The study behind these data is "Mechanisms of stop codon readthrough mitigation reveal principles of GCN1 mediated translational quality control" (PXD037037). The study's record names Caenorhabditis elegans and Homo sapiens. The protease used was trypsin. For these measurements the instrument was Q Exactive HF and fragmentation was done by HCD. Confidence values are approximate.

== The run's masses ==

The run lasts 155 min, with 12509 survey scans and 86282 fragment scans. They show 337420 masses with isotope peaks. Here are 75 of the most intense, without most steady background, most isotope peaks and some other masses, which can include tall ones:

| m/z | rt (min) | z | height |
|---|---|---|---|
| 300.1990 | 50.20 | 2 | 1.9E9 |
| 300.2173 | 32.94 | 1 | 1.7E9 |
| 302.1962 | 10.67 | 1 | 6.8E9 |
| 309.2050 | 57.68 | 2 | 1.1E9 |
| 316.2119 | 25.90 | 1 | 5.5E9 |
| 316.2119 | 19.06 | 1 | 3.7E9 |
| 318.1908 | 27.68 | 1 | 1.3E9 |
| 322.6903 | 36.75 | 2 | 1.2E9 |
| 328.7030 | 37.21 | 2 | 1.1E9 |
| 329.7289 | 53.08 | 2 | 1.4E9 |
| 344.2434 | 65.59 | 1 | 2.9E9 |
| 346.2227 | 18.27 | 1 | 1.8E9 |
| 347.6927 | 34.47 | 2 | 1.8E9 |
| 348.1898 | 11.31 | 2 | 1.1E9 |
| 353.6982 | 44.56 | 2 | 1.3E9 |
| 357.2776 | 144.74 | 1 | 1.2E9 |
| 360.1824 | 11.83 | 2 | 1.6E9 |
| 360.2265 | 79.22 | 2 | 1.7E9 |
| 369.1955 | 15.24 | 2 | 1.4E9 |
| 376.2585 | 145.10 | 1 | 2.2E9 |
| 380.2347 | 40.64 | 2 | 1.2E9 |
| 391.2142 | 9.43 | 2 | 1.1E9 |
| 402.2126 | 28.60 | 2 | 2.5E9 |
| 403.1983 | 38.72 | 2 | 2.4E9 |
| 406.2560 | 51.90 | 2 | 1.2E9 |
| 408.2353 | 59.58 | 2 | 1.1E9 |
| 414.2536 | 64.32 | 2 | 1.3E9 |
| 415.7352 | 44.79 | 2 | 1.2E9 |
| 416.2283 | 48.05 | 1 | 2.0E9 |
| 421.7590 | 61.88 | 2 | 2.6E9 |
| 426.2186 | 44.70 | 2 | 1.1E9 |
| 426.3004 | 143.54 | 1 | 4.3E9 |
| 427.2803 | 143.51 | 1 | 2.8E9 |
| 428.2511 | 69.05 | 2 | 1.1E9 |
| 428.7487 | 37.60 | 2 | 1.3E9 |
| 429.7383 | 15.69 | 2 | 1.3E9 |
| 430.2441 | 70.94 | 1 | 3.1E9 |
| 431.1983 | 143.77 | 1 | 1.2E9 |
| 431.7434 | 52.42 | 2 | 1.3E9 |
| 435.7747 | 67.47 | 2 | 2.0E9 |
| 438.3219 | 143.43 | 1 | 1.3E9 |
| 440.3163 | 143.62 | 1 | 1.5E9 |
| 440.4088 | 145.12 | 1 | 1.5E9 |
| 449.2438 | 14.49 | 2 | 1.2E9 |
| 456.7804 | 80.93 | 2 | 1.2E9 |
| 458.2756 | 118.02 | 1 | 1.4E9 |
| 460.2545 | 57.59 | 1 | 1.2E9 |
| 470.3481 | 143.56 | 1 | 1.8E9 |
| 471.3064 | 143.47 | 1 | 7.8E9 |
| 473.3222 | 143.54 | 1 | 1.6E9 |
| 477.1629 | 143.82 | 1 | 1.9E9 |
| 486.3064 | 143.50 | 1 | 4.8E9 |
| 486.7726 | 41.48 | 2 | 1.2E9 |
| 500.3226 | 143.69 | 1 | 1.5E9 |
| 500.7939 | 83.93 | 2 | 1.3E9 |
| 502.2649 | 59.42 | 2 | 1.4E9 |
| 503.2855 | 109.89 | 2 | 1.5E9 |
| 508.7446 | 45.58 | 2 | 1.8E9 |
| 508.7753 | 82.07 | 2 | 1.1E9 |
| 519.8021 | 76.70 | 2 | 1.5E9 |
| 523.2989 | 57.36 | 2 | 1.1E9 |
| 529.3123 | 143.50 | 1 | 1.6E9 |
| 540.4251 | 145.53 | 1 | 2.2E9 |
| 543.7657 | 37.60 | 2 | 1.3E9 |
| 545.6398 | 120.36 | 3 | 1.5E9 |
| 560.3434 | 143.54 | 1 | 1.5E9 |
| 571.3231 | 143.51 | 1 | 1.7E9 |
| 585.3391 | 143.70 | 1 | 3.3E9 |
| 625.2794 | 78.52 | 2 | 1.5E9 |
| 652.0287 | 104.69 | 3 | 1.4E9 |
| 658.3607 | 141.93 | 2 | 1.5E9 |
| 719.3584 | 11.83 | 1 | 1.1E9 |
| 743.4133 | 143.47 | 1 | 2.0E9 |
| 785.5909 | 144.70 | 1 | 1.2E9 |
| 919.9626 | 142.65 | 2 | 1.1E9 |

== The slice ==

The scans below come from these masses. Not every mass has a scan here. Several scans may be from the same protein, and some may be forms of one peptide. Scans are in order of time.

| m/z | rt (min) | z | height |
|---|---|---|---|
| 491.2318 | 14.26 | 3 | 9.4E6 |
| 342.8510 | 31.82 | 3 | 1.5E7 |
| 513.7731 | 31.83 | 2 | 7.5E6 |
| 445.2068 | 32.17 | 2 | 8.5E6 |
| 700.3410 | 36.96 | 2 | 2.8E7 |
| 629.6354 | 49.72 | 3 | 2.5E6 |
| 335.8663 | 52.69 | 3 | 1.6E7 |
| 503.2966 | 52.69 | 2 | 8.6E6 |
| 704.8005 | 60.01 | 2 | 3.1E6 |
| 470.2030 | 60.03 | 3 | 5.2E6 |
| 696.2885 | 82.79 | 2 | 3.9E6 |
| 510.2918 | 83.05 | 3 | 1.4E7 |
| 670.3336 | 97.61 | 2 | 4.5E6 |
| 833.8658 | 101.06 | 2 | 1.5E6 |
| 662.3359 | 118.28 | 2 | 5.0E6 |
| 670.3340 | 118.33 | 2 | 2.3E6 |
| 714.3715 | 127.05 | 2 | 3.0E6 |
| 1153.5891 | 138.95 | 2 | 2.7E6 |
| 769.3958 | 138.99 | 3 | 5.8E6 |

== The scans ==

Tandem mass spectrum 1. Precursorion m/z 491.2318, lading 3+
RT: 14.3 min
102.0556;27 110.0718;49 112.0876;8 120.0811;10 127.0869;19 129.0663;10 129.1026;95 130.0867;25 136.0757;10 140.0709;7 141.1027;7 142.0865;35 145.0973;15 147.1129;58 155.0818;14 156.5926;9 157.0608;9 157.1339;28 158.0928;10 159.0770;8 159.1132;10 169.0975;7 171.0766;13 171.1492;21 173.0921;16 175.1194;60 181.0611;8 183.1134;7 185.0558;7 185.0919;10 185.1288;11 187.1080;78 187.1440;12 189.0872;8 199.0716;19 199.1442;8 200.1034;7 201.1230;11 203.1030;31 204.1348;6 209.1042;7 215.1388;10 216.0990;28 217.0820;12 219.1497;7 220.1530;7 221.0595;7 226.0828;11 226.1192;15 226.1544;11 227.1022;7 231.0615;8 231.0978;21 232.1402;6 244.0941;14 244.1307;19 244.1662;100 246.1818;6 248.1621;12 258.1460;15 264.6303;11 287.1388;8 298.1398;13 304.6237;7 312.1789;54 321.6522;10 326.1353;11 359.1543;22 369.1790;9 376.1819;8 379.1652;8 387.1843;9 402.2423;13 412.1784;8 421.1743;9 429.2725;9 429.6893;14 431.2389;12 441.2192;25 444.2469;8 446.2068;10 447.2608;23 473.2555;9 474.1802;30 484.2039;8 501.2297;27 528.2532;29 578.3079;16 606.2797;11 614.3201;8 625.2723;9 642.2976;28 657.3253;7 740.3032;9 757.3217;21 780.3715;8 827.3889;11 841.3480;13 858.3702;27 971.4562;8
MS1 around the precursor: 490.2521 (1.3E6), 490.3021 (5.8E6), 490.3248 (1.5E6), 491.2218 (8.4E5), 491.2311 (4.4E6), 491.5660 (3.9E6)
Match: NEK(cm)AITDNSEHR - medium, 75%
Protein: Small ribosomal subunit protein uS10 (rps-20, Q8WQA8), if the peptide is right
Assigned peaks: 175.1194 (y_1) | 312.1789 (y_2) | 110.0718 (Imm-H) | 528.2532 (y_4) | 642.2976 (y_5) | 216.0990 (a_2) | 102.0556 (Imm-E) | 501.2297 (b_4) | 858.3702 (y_7) | 441.2192 (y_3) | 757.3217 (y_6) | 429.6893 (y_7 2+) | 244.0941 (b_2) | 841.3480 (y_7-NH3) | 226.0828 (b_2-H2O) | 264.6303 (y_4 2+) | 158.0928 (y_1-NH3) | 321.6522 (y_5 2+) | 156.5926 (y_2 2+) | 625.2723 (y_5-NH3) | 740.3032 (y_6-NH3) | 421.1743 (y_7-NH3 2+) | 484.2039 (b_4-NH3) | 971.4562 (y_8) | 614.3201 (b_5) | 112.0876 (Imm-R-NH3) | 379.1652 (y_6 2+)

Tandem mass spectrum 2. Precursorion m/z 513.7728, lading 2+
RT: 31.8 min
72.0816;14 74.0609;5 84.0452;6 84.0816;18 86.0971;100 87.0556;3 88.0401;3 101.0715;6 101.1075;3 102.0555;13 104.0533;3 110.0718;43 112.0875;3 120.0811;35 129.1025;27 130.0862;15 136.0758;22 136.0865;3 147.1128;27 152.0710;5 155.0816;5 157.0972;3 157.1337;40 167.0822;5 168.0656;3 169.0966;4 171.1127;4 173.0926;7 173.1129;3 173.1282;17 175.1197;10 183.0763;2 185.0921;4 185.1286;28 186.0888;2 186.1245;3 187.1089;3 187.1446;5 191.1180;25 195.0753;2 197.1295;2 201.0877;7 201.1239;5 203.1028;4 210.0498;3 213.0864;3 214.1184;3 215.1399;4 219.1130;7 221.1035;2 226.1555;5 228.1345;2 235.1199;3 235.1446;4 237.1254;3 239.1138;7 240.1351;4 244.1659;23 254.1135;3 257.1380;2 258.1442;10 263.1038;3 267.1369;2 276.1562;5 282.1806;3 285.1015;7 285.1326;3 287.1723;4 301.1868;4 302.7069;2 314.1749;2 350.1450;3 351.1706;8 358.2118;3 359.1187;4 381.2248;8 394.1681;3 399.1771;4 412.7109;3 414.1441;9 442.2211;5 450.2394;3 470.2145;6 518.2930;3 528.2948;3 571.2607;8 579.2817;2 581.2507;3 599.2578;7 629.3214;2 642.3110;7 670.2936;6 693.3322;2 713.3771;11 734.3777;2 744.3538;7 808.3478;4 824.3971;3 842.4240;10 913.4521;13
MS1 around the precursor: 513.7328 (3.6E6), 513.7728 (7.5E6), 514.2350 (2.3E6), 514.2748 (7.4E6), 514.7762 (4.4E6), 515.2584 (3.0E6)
Match: IAEANFHPK - high, 99%
Protein: Polypeptide N-acetylgalactosaminyltransferase 5 (gly-5, Q95ZJ1)
Assigned peaks: 86.0971 (Imm-L/I) | 110.0718 (Imm-H) | 157.1337 (a_2) | 120.0811 (Imm-F) | 185.1286 (b_2) | 147.1128 (y_1) | 129.1025 (y_1-H2O) | 244.1659 (y_2) | 84.0816 (Imm-K-NH3) | 130.0862 (y_1-NH3) | 913.4521 (y_8) | 102.0555 (Imm-E) | 713.3771 (y_6) | 842.4240 (y_7) | 381.2248 (y_3) | 201.0877 (AE internal) | 173.0926 (AE-CO internal) | 84.0452 (Imm-E-H2O) | 470.2145 (ANFH internal) | 226.1555 (y_2-H2O) | 399.1771 (NFH internal) | 412.7109 (y_7-H2O 2+) | 235.1199 (HP internal) | 528.2948 (y_4) | 285.1326 (FH internal) | 101.1075 (Imm-K) | 824.3971 (y_7-H2O) | 87.0556 (Imm-N) | 183.0763 (AE-H2O internal) | 257.1380 (FH-CO internal) | 186.0888 (AN internal) | 314.1749 (b_3)

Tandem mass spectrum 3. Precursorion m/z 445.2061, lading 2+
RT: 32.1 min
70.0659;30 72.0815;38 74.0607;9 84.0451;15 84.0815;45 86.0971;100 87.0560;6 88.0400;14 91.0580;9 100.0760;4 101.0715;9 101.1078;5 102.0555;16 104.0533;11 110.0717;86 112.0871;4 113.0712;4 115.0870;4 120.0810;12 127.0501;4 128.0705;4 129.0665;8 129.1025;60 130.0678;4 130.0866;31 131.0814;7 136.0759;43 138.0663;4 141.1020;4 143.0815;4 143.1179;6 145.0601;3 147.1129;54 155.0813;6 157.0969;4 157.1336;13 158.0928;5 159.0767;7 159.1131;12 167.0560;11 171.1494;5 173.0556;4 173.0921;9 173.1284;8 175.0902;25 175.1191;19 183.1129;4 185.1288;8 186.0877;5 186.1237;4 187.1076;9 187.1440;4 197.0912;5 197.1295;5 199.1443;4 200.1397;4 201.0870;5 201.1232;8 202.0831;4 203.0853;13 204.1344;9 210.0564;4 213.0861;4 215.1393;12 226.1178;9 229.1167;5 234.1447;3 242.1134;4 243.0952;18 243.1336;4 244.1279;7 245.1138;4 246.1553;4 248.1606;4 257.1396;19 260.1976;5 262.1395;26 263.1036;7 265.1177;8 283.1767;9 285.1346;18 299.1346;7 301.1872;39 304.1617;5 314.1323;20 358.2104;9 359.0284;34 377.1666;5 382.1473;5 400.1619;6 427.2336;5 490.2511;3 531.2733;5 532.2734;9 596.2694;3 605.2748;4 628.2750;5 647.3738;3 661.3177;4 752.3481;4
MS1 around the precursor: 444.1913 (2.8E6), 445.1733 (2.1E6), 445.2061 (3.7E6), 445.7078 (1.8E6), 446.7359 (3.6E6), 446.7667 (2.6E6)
Match: HFDLDDK - high, 99%
Protein: GST_C_6 domain-containing protein (C25H3.7, Q8MQC1)
Assigned peaks: 86.0971 (Imm-L/I) | 110.0717 (Imm-H) | 129.1025 (y_1-H2O) | 147.1129 (y_1) | 84.0815 (Imm-K-NH3) | 130.0866 (y_1-NH3) | 262.1395 (y_2) | 257.1396 (a_2) | 285.1346 (b_2) | 88.0400 (Imm-D) | 120.0810 (Imm-F) | 244.1279 (y_2-H2O) | 400.1619 (b_3) | 628.2750 (b_5) | 382.1473 (b_3-H2O) | 377.1666 (y_3) | 101.1078 (Imm-K) | 752.3481 (y_6) | 605.2748 (y_5) | 245.1138 (y_2-NH3) | 490.2511 (y_4)

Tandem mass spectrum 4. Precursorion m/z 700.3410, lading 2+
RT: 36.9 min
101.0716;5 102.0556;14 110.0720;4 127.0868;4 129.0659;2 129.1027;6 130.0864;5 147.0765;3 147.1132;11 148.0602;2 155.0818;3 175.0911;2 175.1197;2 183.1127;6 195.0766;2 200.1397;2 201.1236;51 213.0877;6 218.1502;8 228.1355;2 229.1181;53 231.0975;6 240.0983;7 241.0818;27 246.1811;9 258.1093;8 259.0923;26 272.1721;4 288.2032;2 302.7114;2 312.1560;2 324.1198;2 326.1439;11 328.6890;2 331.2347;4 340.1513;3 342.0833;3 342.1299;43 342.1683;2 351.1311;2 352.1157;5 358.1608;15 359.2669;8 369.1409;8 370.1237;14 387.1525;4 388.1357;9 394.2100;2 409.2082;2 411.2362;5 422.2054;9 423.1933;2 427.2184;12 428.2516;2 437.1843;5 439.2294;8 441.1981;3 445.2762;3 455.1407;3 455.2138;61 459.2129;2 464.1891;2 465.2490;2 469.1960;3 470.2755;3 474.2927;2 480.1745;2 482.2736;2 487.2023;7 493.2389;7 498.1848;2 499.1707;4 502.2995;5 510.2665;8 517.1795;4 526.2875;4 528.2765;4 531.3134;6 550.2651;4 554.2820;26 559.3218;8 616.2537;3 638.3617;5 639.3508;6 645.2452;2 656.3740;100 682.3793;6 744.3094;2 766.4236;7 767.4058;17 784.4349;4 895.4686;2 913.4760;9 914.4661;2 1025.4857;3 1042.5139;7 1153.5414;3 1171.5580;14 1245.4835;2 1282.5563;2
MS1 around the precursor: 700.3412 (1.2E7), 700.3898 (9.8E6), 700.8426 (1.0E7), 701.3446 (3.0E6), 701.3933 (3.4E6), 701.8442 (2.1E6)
Match: VEEEEQPGGNLAK - high, 99%
Protein: Polypeptide N-acetylgalactosaminyltransferase 5 (gly-5, Q95ZJ1)
Assigned peaks: 656.3740 (y_7) | 229.1181 (b_2) | 201.1236 (a_2) | 241.0818 (EE-H2O internal) | 259.0923 (EE internal) | 767.4058 (y_8-NH3) | 358.1608 (b_3) | 1171.5580 (y_11) | 102.0556 (Imm-E) | 370.1237 (EEE-H2O internal) | 147.1132 (y_1) | 326.1439 (PGGN internal) | 388.1357 (EEE internal) | 913.4760 (y_9) | 218.1502 (y_2) | 439.2294 (PGGNL internal) | 559.3218 (y_6) | 369.1409 (EEQ-H2O internal) | 258.1093 (EQ internal) | 510.2665 (PGGNLA internal) | 487.2023 (b_4) | 1042.5139 (y_10) | 240.0983 (EQ-H2O internal) | 231.0975 (EE-CO internal) | 129.1027 (y_1-H2O) | 639.3508 (y_7-NH3) | 502.2995 (y_5) | 101.0716 (Imm-Q) | 130.0864 (y_1-NH3) | 387.1525 (EEQ internal) | 127.0868 (PG-CO internal) | 331.2347 (y_3) | 517.1795 (EEEE internal) | 784.4349 (y_8) | 155.0818 (PG internal) | 340.1513 (b_3-H2O) | 1153.5414 (y_11-H2O) | 445.2762 (y_4) | 1025.4857 (y_10-NH3) | 616.2537 (b_5) | 469.1960 (b_4-H2O) | 200.1397 (y_2-H2O) | 328.6890 (y_7 2+) | 228.1355 (NL internal) | 895.4686 (y_9-H2O) | 744.3094 (b_6) | 428.2516 (y_4-NH3) | 459.2129 (a_4)

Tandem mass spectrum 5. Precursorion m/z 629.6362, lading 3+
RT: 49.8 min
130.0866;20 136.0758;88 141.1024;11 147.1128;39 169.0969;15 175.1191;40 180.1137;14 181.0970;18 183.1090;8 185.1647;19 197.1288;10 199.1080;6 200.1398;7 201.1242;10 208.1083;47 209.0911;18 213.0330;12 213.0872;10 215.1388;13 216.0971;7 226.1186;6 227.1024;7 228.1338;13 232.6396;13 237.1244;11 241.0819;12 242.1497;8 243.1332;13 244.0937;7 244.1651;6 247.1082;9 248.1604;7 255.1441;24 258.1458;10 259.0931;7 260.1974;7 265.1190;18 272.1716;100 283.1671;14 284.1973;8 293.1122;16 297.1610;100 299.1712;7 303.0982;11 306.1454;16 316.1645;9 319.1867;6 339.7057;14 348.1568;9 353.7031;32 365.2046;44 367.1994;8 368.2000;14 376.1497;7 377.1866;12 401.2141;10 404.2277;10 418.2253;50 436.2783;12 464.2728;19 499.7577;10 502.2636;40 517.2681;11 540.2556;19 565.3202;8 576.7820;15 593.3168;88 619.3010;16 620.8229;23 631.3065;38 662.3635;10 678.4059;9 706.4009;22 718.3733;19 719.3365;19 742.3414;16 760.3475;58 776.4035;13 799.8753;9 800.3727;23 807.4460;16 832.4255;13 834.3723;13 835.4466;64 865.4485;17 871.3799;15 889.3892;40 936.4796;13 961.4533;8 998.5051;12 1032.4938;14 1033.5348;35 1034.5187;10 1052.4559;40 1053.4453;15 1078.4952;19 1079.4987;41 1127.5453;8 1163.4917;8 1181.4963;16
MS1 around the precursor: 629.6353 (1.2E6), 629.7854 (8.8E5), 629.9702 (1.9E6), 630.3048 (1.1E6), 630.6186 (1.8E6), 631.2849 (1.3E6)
Match: RAHVEIEYEEETEPR - high, 99%
Protein: Protein MAK16 homolog (C16A3.6, Q18035)
Assigned peaks: 272.1716 (y_2) | 297.1610 (b_5 2+) | 136.0758 (Imm-Y) | 593.3168 (b_5) | 835.4466 (b_7) | 760.3475 (y_6) | 418.2253 (b_7 2+) | 365.2046 (b_3) | 1052.4559 (y_8) | 175.1191 (y_1) | 889.3892 (y_7) | 502.2636 (y_4) | 631.3065 (y_5) | 353.7031 (b_6 2+) | 255.1441 (y_2-NH3) | 706.4009 (b_6) | 464.2728 (b_4) | 265.1190 (EY-CO internal) | 209.0911 (EP-H2O internal) | 293.1122 (EY internal) | 742.3414 (y_6-H2O) | 1181.4963 (y_9) | 807.4460 (a_7) | 871.3799 (y_7-H2O) | 243.1332 (EI internal) | 215.1388 (EI-CO internal) | 232.6396 (b_4 2+) | 241.0819 (EE-H2O internal) | 998.5051 (b_8) | 436.2783 (a_4) | 499.7577 (b_8 2+) | 401.2141 (y_3) | 678.4059 (a_6) | 565.3202 (a_5) | 1127.5453 (b_9) | 183.1090 (b_3 2+) | 1163.4917 (y_9-H2O) | 259.0931 (EE internal) | 227.1024 (EP internal) | 199.1080 (EP-CO internal)

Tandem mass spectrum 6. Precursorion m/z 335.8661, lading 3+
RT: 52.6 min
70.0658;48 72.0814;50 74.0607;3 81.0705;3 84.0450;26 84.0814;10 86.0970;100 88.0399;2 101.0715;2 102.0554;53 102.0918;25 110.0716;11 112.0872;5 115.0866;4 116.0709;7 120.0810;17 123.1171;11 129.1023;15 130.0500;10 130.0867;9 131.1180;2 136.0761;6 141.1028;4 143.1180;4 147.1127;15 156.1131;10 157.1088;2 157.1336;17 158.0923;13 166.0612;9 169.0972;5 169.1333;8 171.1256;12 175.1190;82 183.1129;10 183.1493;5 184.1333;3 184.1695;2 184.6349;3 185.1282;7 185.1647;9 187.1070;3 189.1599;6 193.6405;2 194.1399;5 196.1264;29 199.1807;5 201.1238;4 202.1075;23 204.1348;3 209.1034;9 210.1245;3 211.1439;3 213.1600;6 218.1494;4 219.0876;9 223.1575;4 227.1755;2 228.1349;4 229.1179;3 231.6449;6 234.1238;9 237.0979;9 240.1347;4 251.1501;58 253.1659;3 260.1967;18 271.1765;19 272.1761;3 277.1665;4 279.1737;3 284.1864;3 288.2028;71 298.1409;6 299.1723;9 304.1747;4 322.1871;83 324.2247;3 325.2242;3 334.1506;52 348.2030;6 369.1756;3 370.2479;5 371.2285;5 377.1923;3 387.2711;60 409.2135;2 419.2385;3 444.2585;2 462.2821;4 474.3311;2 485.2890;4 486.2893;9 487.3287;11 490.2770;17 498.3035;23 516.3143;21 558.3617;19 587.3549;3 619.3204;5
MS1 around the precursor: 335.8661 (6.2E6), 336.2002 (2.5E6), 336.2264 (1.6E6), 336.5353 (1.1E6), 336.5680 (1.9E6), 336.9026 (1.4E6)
Match: LHAPAEVLR - high, 99%
Protein: Small ribosomal subunit protein uS10 (rps-20, Q8WQA8)
Assigned peaks: 86.0970 (Imm-L/I) | 322.1871 (b_3) | 175.1190 (y_1) | 288.2028 (y_2) | 387.2711 (y_3) | 251.1501 (b_2) | 102.0554 (Imm-E) | 72.0814 (Imm-V) | 70.0658 (Imm-P) | 84.0450 (Imm-E-H2O) | 498.3035 (y_4-H2O) | 516.3143 (y_4) | 271.1765 (y_2-NH3) | 490.2770 (b_5) | 158.0923 (y_1-NH3) | 110.0716 (Imm-H) | 209.1034 (HA internal) | 185.1647 (VL-CO internal) | 213.1600 (VL internal) | 298.1409 (PAE internal) | 112.0872 (Imm-R-NH3) | 169.0972 (AP internal) | 619.3204 (b_6) | 194.1399 (y_3 2+) | 370.2479 (y_3-NH3) | 201.1238 (EV-CO internal) | 240.1347 (APA internal) | 223.1575 (a_2) | 304.1747 (b_3-H2O) | 462.2821 (a_5) | 141.1028 (AP-CO internal) | 377.1923 (HAPA internal) | 369.1756 (APAE internal) | 419.2385 (b_4) | 229.1179 (EV internal) | 587.3549 (y_5) | 210.1245 (b_4 2+) | 157.1088 (y_1-H2O)

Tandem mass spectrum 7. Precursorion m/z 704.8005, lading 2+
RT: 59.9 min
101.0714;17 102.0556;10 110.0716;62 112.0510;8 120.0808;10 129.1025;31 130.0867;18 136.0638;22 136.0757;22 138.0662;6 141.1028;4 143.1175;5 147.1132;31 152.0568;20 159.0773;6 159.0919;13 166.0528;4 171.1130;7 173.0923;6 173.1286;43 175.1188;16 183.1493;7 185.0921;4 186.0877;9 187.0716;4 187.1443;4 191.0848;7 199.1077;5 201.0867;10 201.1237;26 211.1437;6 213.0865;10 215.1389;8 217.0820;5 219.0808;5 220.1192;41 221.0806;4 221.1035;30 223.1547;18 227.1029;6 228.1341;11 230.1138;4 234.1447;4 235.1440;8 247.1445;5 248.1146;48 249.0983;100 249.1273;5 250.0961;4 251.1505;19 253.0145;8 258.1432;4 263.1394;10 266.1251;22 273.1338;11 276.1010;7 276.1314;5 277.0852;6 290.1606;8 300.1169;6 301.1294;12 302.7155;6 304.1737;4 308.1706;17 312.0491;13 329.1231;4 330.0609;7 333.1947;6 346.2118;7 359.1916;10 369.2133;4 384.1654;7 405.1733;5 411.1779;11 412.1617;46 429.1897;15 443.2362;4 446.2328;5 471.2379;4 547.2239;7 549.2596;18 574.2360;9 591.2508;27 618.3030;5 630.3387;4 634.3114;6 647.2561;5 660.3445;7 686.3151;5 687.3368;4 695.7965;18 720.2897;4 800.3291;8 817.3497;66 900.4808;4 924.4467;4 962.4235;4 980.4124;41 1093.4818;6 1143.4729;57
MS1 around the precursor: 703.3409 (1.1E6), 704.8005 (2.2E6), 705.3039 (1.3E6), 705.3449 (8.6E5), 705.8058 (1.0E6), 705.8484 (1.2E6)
Match: QHYYPEWRDD - high, 99%
Protein: GST_C_6 domain-containing protein (C25H3.7, Q8MQC1)
Assigned peaks: 249.0983 (b_2-NH3) | 817.3497 (y_6) | 110.0716 (Imm-H) | 1143.4729 (y_8) | 248.1146 (b_2-H2O) | 412.1617 (b_3-NH3) | 980.4124 (y_7) | 591.2508 (y_4) | 136.0757 (Imm-Y) | 266.1251 (b_2) | 695.7965 (precursor-H2O 2+) | 101.0714 (a_1) | 429.1897 (b_3) | 159.0919 (Imm-W) | 301.1294 (HY internal) | 411.1779 (b_3-H2O) | 273.1338 (HY-CO internal) | 102.0556 (Imm-E) | 574.2360 (b_4-H2O) | 800.3291 (b_6-H2O) | 227.1029 (PE internal) | 199.1077 (PE-CO internal) | 405.1733 (y_3) | 720.2897 (y_5)

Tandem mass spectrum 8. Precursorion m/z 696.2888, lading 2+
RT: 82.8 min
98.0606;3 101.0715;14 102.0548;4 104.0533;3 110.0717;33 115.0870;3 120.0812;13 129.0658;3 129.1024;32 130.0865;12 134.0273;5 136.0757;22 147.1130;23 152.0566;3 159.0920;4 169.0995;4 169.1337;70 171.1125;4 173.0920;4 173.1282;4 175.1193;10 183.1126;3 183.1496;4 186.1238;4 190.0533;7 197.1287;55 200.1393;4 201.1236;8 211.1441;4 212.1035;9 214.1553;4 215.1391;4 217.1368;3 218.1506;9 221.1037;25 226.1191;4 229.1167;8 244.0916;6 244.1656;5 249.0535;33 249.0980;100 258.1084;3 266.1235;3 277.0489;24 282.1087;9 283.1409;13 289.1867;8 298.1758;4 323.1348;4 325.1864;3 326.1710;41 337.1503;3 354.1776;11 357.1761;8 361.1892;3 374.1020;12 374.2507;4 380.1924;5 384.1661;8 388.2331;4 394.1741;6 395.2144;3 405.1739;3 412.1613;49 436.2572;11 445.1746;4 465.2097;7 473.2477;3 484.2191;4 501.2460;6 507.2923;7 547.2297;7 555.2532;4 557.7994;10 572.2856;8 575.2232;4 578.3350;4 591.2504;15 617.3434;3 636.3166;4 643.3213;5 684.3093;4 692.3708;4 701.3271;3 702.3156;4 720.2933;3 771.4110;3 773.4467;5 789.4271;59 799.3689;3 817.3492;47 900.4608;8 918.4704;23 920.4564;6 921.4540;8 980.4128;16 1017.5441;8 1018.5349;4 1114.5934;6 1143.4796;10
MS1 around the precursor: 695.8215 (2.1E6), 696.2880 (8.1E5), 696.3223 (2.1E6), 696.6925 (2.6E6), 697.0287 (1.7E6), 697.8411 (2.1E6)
Compared with scan 7, this peptide measures about 17.02 Da lighter. The peaks in common include that scan's y_3, y_4, y_5, y_6 and y_7. Moved by the same mass: scan 7's b_2 to 249.0980, b_3 to 412.1613.
Match: (pyro)-QHYYPEWRDD - high, 99%
Protein: GST_C_6 domain-containing protein (C25H3.7, Q8MQC1)
Assigned peaks: 249.0980 (b_2) | 412.1613 (b_3) | 817.3492 (y_6) | 110.0717 (Imm-H) | 221.1037 (a_2) | 136.0757 (Imm-Y) | 980.4128 (y_7) | 591.2504 (y_4) | 101.0715 (Imm-Q) | 384.1661 (a_3) | 547.2297 (a_4) | 575.2232 (b_4) | 684.3093 (PEWRD internal) | 102.0548 (Imm-E) | 159.0920 (Imm-W) | 405.1739 (y_3) | 720.2933 (y_5)

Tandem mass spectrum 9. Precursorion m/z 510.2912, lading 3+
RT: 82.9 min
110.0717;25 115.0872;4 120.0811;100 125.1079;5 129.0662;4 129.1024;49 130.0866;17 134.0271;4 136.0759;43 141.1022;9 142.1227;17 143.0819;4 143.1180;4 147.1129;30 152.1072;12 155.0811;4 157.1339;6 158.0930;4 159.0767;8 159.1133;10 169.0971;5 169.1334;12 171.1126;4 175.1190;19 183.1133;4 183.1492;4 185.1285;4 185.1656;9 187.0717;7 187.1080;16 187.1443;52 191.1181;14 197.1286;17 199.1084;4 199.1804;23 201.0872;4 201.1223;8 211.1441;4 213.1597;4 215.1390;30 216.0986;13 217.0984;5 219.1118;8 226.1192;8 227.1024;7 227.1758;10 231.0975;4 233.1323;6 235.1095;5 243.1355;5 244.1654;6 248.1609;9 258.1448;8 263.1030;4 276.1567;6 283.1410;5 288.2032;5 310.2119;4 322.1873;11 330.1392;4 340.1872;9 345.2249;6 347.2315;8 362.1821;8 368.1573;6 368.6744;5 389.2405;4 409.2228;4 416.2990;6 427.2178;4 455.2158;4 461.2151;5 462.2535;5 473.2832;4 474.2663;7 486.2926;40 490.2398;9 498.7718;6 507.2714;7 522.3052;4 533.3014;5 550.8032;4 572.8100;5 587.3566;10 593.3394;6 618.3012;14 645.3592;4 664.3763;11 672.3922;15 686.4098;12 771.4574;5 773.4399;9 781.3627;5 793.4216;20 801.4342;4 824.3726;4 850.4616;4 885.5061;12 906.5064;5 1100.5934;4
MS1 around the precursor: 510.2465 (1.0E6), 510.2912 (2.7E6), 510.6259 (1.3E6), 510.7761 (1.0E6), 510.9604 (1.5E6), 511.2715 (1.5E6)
Match: LTLTSQNVK(cm)PLEK - medium, 75%
Protein: Small ribosomal subunit protein uS10 (rps-20, Q8WQA8), if the peptide is right
Assigned peaks: 187.1443 (a_2) | 129.1024 (y_1-H2O) | 486.2926 (y_4) | 215.1390 (b_2) | 147.1129 (y_1) | 130.0866 (y_1-NH3) | 197.1286 (b_2-H2O) | 672.3922 (y_5) | 885.5061 (y_7) | 340.1872 (PLE internal) | 258.1448 (y_2-H2O) | 276.1567 (y_2) | 498.7718 (y_8-NH3 2+) | 771.4574 (y_6) | 330.1392 (SQN internal) | 1100.5934 (y_9) | 550.8032 (y_9 2+) | 310.2119 (b_3-H2O) | 389.2405 (y_3)

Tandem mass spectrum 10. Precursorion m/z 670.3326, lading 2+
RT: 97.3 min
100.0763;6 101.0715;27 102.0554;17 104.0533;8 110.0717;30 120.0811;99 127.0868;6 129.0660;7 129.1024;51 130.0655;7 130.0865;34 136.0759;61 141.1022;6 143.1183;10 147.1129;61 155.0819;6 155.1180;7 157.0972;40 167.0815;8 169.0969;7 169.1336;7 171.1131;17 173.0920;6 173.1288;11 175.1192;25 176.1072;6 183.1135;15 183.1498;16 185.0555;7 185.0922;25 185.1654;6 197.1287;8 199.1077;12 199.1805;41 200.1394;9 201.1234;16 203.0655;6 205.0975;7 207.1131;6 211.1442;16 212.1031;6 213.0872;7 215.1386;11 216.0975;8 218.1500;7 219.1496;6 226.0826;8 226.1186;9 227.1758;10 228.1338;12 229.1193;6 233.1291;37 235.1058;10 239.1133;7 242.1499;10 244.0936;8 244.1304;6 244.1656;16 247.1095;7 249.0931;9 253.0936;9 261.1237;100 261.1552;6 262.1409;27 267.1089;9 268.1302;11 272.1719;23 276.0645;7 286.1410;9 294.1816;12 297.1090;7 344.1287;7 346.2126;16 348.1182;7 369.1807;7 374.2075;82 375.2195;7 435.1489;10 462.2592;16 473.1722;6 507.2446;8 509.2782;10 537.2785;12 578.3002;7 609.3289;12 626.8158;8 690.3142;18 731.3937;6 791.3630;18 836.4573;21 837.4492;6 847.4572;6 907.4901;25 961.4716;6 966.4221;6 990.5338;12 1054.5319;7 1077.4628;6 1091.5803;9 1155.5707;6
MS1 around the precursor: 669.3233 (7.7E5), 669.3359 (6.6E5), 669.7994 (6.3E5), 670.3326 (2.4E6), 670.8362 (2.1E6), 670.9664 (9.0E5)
Match: SPTM(ox)AGGLFSIDK - high, 99%
Protein: Polypeptide N-acetylgalactosaminyltransferase 5 (gly-5, Q95ZJ1)
Assigned peaks: 120.0811 (Imm-F) | 147.1129 (y_1) | 129.1024 (y_1-H2O) | 157.0972 (a_2) | 130.0865 (y_1-NH3) | 262.1409 (y_2) | 185.0922 (b_2) | 907.4901 (y_9) | 836.4573 (y_8) | 462.2592 (y_4) | 228.1338 (GGL internal) | 990.5338 (y_10-CH4SO) | 609.3289 (y_5) | 268.1302 (b_3-H2O) | 286.1410 (b_3) | 1091.5803 (y_11-CH4SO) | 626.8158 (y_12 2+) | 167.0815 (b_2-H2O) | 104.0533 (Imm-M) | 578.3002 (y_11 2+) | 1054.5319 (y_10) | 375.2195 (y_3) | 369.1807 (b_4-CH4SO) | 244.1304 (y_2-H2O) | 1155.5707 (y_11)

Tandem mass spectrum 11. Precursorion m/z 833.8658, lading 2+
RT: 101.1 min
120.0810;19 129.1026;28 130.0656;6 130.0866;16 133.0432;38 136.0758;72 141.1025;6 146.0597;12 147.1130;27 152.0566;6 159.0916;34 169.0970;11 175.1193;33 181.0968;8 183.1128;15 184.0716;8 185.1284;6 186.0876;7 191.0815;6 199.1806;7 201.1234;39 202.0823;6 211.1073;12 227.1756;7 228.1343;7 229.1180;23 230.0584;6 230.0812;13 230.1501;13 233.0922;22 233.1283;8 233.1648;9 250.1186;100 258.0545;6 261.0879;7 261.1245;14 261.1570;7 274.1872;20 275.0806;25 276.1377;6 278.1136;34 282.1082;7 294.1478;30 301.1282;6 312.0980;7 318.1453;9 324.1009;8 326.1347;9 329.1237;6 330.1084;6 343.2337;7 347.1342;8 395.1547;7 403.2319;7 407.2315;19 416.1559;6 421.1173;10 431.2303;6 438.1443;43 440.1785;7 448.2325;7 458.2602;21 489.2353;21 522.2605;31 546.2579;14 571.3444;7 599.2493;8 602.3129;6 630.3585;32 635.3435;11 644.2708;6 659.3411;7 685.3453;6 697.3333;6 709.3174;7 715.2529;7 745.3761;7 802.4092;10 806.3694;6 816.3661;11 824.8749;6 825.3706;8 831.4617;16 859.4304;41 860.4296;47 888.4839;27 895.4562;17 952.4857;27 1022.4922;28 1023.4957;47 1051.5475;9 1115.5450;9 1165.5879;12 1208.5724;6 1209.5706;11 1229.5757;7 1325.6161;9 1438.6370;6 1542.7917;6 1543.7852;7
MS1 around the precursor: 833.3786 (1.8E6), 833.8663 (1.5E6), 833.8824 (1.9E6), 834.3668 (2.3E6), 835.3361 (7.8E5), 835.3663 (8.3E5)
Match: NYC(cam)NYGPYIDIM(ox)K - high, 99%
Protein: ShKT domain-containing protein (C14C6.5, O44667)
Assigned peaks: 250.1186 (a_2) | 136.0758 (Imm-Y) | 438.1443 (b_3) | 133.0432 (Imm-C(cam)) | 278.1136 (b_2) | 522.2605 (y_4) | 294.1478 (y_2) | 129.1026 (y_1-H2O) | 147.1130 (y_1) | 888.4839 (y_8-CH4SO) | 952.4857 (y_8) | 489.2353 (PYID internal) | 458.2602 (y_4-CH4SO) | 407.2315 (y_3) | 895.4562 (y_7) | 130.0866 (y_1-NH3) | 831.4617 (y_7-CH4SO) | 230.1501 (y_2-CH4SO) | 1165.5879 (y_10-CH4SO) | 635.3435 (y_5) | 421.1173 (b_3-NH3) | 1051.5475 (y_9-CH4SO) | 1115.5450 (y_9) | 318.1453 (YGP internal) | 1325.6161 (y_11-CH4SO) | 1229.5757 (y_10) | 343.2337 (y_3-CH4SO) | 571.3444 (y_5-CH4SO) | 448.2325 (y_7 2+) | 261.0879 (b_2-NH3) | 715.2529 (b_5) | 431.2303 (GPYI internal) | 276.1377 (y_2-H2O)

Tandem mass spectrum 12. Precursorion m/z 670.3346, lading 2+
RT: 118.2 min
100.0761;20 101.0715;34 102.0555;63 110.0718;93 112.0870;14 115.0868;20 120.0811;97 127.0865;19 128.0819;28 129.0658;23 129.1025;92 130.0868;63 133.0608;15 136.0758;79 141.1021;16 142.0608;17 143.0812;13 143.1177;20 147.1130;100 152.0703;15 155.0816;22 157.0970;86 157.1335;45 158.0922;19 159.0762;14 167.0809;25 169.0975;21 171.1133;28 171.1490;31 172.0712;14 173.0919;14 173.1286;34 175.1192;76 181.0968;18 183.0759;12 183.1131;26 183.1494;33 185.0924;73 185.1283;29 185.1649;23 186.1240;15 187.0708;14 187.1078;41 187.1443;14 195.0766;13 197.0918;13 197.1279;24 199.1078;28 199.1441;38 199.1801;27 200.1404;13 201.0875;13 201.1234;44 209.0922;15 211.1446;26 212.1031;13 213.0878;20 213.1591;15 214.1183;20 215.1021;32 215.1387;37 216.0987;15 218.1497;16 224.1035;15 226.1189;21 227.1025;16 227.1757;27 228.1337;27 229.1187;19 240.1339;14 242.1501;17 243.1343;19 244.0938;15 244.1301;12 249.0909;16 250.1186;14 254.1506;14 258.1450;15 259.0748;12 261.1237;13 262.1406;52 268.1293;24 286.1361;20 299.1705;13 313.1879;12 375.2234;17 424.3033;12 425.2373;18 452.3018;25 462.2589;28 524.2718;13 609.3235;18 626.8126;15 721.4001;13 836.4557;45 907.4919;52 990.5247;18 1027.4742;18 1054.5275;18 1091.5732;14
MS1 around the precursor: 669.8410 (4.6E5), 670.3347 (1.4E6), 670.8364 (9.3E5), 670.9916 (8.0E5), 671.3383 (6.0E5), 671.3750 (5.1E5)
Same precursor as scan 10, but 21 min later. The peaks in common include that scan's y_2, y_3, y_4, y_5, y_8, y_9, y_10 and y_12 2+.
Match: SPTM(ox)AGGLFSIDK - high, 99%
Protein: Polypeptide N-acetylgalactosaminyltransferase 5 (gly-5, Q95ZJ1)
Assigned peaks: 147.1130 (y_1) | 120.0811 (Imm-F) | 129.1025 (y_1-H2O) | 157.0970 (a_2) | 185.0924 (b_2) | 130.0868 (y_1-NH3) | 907.4919 (y_9) | 262.1406 (y_2) | 836.4557 (y_8) | 462.2589 (y_4) | 228.1337 (GGL internal) | 167.0809 (b_2-H2O) | 268.1293 (b_3-H2O) | 286.1361 (b_3) | 1054.5275 (y_10) | 990.5247 (y_10-CH4SO) | 609.3235 (y_5) | 375.2234 (y_3) | 258.1450 (a_3) | 626.8126 (y_12 2+) | 1091.5732 (y_11-CH4SO) | 299.1705 (AGGL internal) | 244.1301 (y_2-H2O)

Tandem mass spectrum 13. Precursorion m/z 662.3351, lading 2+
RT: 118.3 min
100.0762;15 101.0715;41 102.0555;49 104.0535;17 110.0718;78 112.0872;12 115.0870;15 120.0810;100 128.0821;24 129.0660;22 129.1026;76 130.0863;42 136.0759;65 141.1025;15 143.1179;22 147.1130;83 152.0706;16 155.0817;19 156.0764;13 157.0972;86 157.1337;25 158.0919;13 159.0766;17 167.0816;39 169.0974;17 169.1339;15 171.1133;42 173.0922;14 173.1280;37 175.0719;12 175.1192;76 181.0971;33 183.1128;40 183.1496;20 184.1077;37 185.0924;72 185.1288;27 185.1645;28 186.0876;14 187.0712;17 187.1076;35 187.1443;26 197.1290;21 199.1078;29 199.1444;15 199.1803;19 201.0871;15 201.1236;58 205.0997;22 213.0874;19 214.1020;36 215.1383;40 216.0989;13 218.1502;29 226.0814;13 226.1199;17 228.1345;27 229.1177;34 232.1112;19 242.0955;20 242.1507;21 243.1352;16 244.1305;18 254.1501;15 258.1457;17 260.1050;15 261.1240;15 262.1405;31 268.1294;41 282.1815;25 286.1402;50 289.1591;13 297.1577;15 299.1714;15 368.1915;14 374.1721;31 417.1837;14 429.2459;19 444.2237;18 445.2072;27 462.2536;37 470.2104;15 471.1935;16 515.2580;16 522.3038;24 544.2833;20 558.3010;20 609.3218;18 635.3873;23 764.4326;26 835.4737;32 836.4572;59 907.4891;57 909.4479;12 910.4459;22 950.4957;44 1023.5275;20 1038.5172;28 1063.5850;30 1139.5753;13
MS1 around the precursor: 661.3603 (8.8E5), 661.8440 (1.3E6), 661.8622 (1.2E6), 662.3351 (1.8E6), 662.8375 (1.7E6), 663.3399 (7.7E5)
Against scan 10, the neutral mass is about 15.99 Da lighter. Shared peaks include scan 10's b_2, b_3, y_1, y_2, y_4, y_5, y_8 and y_9. Moved by the same mass: scan 10's y_10 to 1038.5172, y_11 to 1139.5753.
Match: SPTMAGGLFSIDK - high, 99%
Protein: Polypeptide N-acetylgalactosaminyltransferase 5 (gly-5, Q95ZJ1)
Assigned peaks: 120.0810 (Imm-F) | 157.0972 (a_2) | 147.1130 (y_1) | 129.1026 (y_1-H2O) | 185.0924 (b_2) | 836.4572 (y_8) | 907.4891 (y_9) | 286.1402 (b_3) | 130.0863 (y_1-NH3) | 268.1294 (b_3-H2O) | 167.0816 (b_2-H2O) | 462.2536 (y_4) | 262.1405 (y_2) | 1038.5172 (y_10) | 228.1345 (GGL internal) | 244.1305 (y_2-H2O) | 609.3218 (y_5) | 258.1457 (a_3) | 104.0535 (Imm-M) | 470.2104 (b_5-H2O) | 260.1050 (MAG internal) | 299.1714 (AGGL internal) | 417.1837 (b_4) | 186.0876 (AGG internal) | 1139.5753 (y_11)

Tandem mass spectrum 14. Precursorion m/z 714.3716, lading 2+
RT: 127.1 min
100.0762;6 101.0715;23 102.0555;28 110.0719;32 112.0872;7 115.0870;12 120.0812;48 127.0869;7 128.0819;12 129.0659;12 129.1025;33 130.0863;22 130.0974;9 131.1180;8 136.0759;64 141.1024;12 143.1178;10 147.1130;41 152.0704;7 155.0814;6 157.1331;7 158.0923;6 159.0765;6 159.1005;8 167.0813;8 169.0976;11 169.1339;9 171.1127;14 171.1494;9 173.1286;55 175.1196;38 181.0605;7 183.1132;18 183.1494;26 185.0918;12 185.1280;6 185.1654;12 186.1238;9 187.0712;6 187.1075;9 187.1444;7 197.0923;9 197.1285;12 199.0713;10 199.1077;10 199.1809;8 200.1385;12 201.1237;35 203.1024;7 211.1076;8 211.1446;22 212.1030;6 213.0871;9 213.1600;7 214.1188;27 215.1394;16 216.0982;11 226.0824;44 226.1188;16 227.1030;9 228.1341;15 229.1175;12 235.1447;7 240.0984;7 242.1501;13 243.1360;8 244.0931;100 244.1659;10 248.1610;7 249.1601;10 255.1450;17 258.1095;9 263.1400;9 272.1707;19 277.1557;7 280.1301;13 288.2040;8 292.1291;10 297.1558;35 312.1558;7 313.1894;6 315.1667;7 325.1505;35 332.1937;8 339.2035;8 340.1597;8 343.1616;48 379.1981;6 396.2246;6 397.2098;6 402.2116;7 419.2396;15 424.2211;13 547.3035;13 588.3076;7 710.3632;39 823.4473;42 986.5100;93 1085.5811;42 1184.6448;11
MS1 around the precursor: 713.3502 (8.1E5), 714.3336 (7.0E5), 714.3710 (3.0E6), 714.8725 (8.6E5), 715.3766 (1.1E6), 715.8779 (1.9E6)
Match: ENVVYLYQFPR - high, 99%
Protein: GST_C_6 domain-containing protein (C25H3.7, Q8MQC1)
Assigned peaks: 244.0931 (b_2) | 986.5100 (y_7) | 136.0759 (Imm-Y) | 120.0812 (Imm-F) | 343.1616 (b_3) | 226.0824 (b_2-H2O) | 1085.5811 (y_8) | 823.4473 (y_6) | 710.3632 (y_5) | 175.1196 (y_1) | 325.1505 (b_3-H2O) | 102.0555 (a_1) | 214.1188 (NV internal) | 101.0715 (Imm-Q) | 272.1707 (y_2) | 255.1450 (y_2-NH3) | 419.2396 (y_3) | 424.2211 (b_4-H2O) | 547.3035 (y_4) | 1184.6448 (y_9) | 216.0982 (a_2) | 292.1291 (YQ internal) | 249.1601 (YL-CO internal) | 186.1238 (NV-CO internal) | 263.1400 (VY internal) | 315.1667 (a_3) | 112.0872 (Imm-R-NH3) | 402.2116 (y_3-NH3) | 235.1447 (VY-CO internal) | 277.1557 (YL internal) | 313.1894 (NVV internal) | 158.0923 (y_1-NH3)

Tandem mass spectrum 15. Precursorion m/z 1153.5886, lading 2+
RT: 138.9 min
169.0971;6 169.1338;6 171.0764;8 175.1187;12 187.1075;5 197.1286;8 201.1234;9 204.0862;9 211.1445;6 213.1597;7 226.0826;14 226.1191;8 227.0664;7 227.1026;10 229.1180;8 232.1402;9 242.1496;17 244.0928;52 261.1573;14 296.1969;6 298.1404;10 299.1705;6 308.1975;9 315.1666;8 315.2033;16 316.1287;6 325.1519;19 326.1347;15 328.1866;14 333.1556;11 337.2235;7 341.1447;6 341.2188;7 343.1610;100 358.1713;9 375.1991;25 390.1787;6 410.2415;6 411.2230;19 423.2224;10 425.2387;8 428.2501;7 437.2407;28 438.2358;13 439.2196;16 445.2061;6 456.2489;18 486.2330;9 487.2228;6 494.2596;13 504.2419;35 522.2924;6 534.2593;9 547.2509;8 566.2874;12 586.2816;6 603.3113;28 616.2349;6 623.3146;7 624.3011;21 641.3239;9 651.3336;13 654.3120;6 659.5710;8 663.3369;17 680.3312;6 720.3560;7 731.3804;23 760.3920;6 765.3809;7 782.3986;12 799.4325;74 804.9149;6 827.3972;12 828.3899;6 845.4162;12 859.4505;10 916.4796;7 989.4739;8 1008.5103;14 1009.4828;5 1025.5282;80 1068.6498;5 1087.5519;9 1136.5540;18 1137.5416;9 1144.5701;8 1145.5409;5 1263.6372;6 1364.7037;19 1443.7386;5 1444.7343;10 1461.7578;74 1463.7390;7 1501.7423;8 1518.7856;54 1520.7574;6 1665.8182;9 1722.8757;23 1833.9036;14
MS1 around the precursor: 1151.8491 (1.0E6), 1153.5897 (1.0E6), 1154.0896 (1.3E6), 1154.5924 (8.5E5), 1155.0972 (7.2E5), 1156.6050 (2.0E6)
Match: QDVIQGFGPPIEPEPVVENNK - high, 99%
Protein: Polypeptide N-acetylgalactosaminyltransferase 5 (gly-5, Q95ZJ1)
Assigned peaks: 343.1610 (b_3) | 1025.5282 (y_9) | 799.4325 (y_7) | 1461.7578 (y_13) | 1518.7856 (y_14) | 244.0928 (b_2) | 504.2419 (y_4) | 603.3113 (y_5) | 437.2407 (PPIE internal) | 375.1991 (y_3) | 731.3804 (y_13 2+) | 1722.8757 (y_16) | 624.3011 (b_6-NH3) | 1364.7037 (y_12) | 325.1519 (b_3-H2O) | 456.2489 (b_4) | 1136.5540 (y_10-H2O) | 242.1496 (IQ internal) | 663.3369 (PPIEPE internal) | 439.2196 (b_4-NH3) | 326.1347 (b_3-NH3) | 261.1573 (y_2) | 1008.5103 (y_9-NH3) | 1833.9036 (y_17-NH3) | 328.1866 (DVI internal) | 226.0826 (b_2-H2O) | 438.2358 (b_4-H2O) | 651.3336 (PEPVVE internal) | 566.2874 (b_5-H2O) | 827.3972 (b_8-H2O) | 845.4162 (b_8) | 782.3986 (y_7-NH3) | 333.1556 (QGF internal) | 1444.7343 (y_13-NH3) | 227.1026 (EP internal) | 423.2224 (PEPV internal) | 308.1975 (PPI internal) | 358.1713 (y_3-NH3) | 486.2330 (y_4-H2O) | 201.1234 (VE-CO internal) | 1137.5416 (y_10-NH3) | 641.3239 (b_6) | 1144.5701 (precursor-H2O 2+) | 315.1666 (a_3) | 425.2387 (EPVV internal) | 197.1286 (PV internal) | 229.1180 (VE internal) | 1501.7423 (y_14-NH3) | 213.1597 (VI internal) | 623.3146 (b_6-H2O) | 227.0664 (b_2-NH3) | 428.2501 (a_4) | 341.2188 (VIQ internal) | 211.1445 (PI internal) | 1263.6372 (b_12-H2O) | 299.1705 (IQG internal) | 169.1338 (PV-CO internal) | 390.1787 (QGFG internal) | 522.2924 (PEPVV internal) | 828.3899 (b_8-NH3) | 586.2816 (y_5-NH3) | 296.1969 (PVV internal) | 1443.7386 (y_13-H2O)

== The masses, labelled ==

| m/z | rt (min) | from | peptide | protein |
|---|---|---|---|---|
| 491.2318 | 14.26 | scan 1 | NEK(cm)AITDNSEHR (uncertain) | rps-20, if the peptide is right |
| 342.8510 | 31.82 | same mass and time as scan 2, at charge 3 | IAEANFHPK | gly-5 |
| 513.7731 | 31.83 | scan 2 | IAEANFHPK | gly-5 |
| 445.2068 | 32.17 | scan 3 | HFDLDDK | C25H3.7 |
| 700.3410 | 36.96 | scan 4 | VEEEEQPGGNLAK | gly-5 |
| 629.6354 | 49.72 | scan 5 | RAHVEIEYEEETEPR | C16A3.6 |
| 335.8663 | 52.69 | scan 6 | LHAPAEVLR | rps-20 |
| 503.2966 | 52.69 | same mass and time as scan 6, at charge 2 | LHAPAEVLR | rps-20 |
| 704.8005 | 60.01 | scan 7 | QHYYPEWRDD | C25H3.7 |
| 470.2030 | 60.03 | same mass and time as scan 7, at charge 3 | QHYYPEWRDD | C25H3.7 |
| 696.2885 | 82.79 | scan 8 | (pyro)-QHYYPEWRDD | C25H3.7 |
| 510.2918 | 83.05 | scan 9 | LTLTSQNVK(cm)PLEK (uncertain) | rps-20, if the peptide is right |
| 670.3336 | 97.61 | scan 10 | SPTM(ox)AGGLFSIDK | gly-5 |
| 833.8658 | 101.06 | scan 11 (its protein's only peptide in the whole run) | NYC(cam)NYGPYIDIM(ox)K | C14C6.5 (rests on one peptide) |
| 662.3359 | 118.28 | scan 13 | SPTMAGGLFSIDK | gly-5 |
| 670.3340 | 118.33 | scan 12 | SPTM(ox)AGGLFSIDK | gly-5 |
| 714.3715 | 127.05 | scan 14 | ENVVYLYQFPR | C25H3.7 |
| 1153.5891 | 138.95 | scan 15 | QDVIQGFGPPIEPEPVVENNK | gly-5 |
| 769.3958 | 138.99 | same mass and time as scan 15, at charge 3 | QDVIQGFGPPIEPEPVVENNK | gly-5 |

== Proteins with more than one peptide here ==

- Scans 2, 4, 10, 12, 13 and 15: 4 peptides of Polypeptide N-acetylgalactosaminyltransferase 5 (gly-5, Q95ZJ1). These scans cover residues 47-55, 59-92 and 348-360 of its 626 residues.
- Scans 3, 7, 8 and 14: 3 peptides of GST_C_6 domain-containing protein (C25H3.7, Q8MQC1). These scans cover residues 37-47, 113-119 and 266-275 of its 275 residues.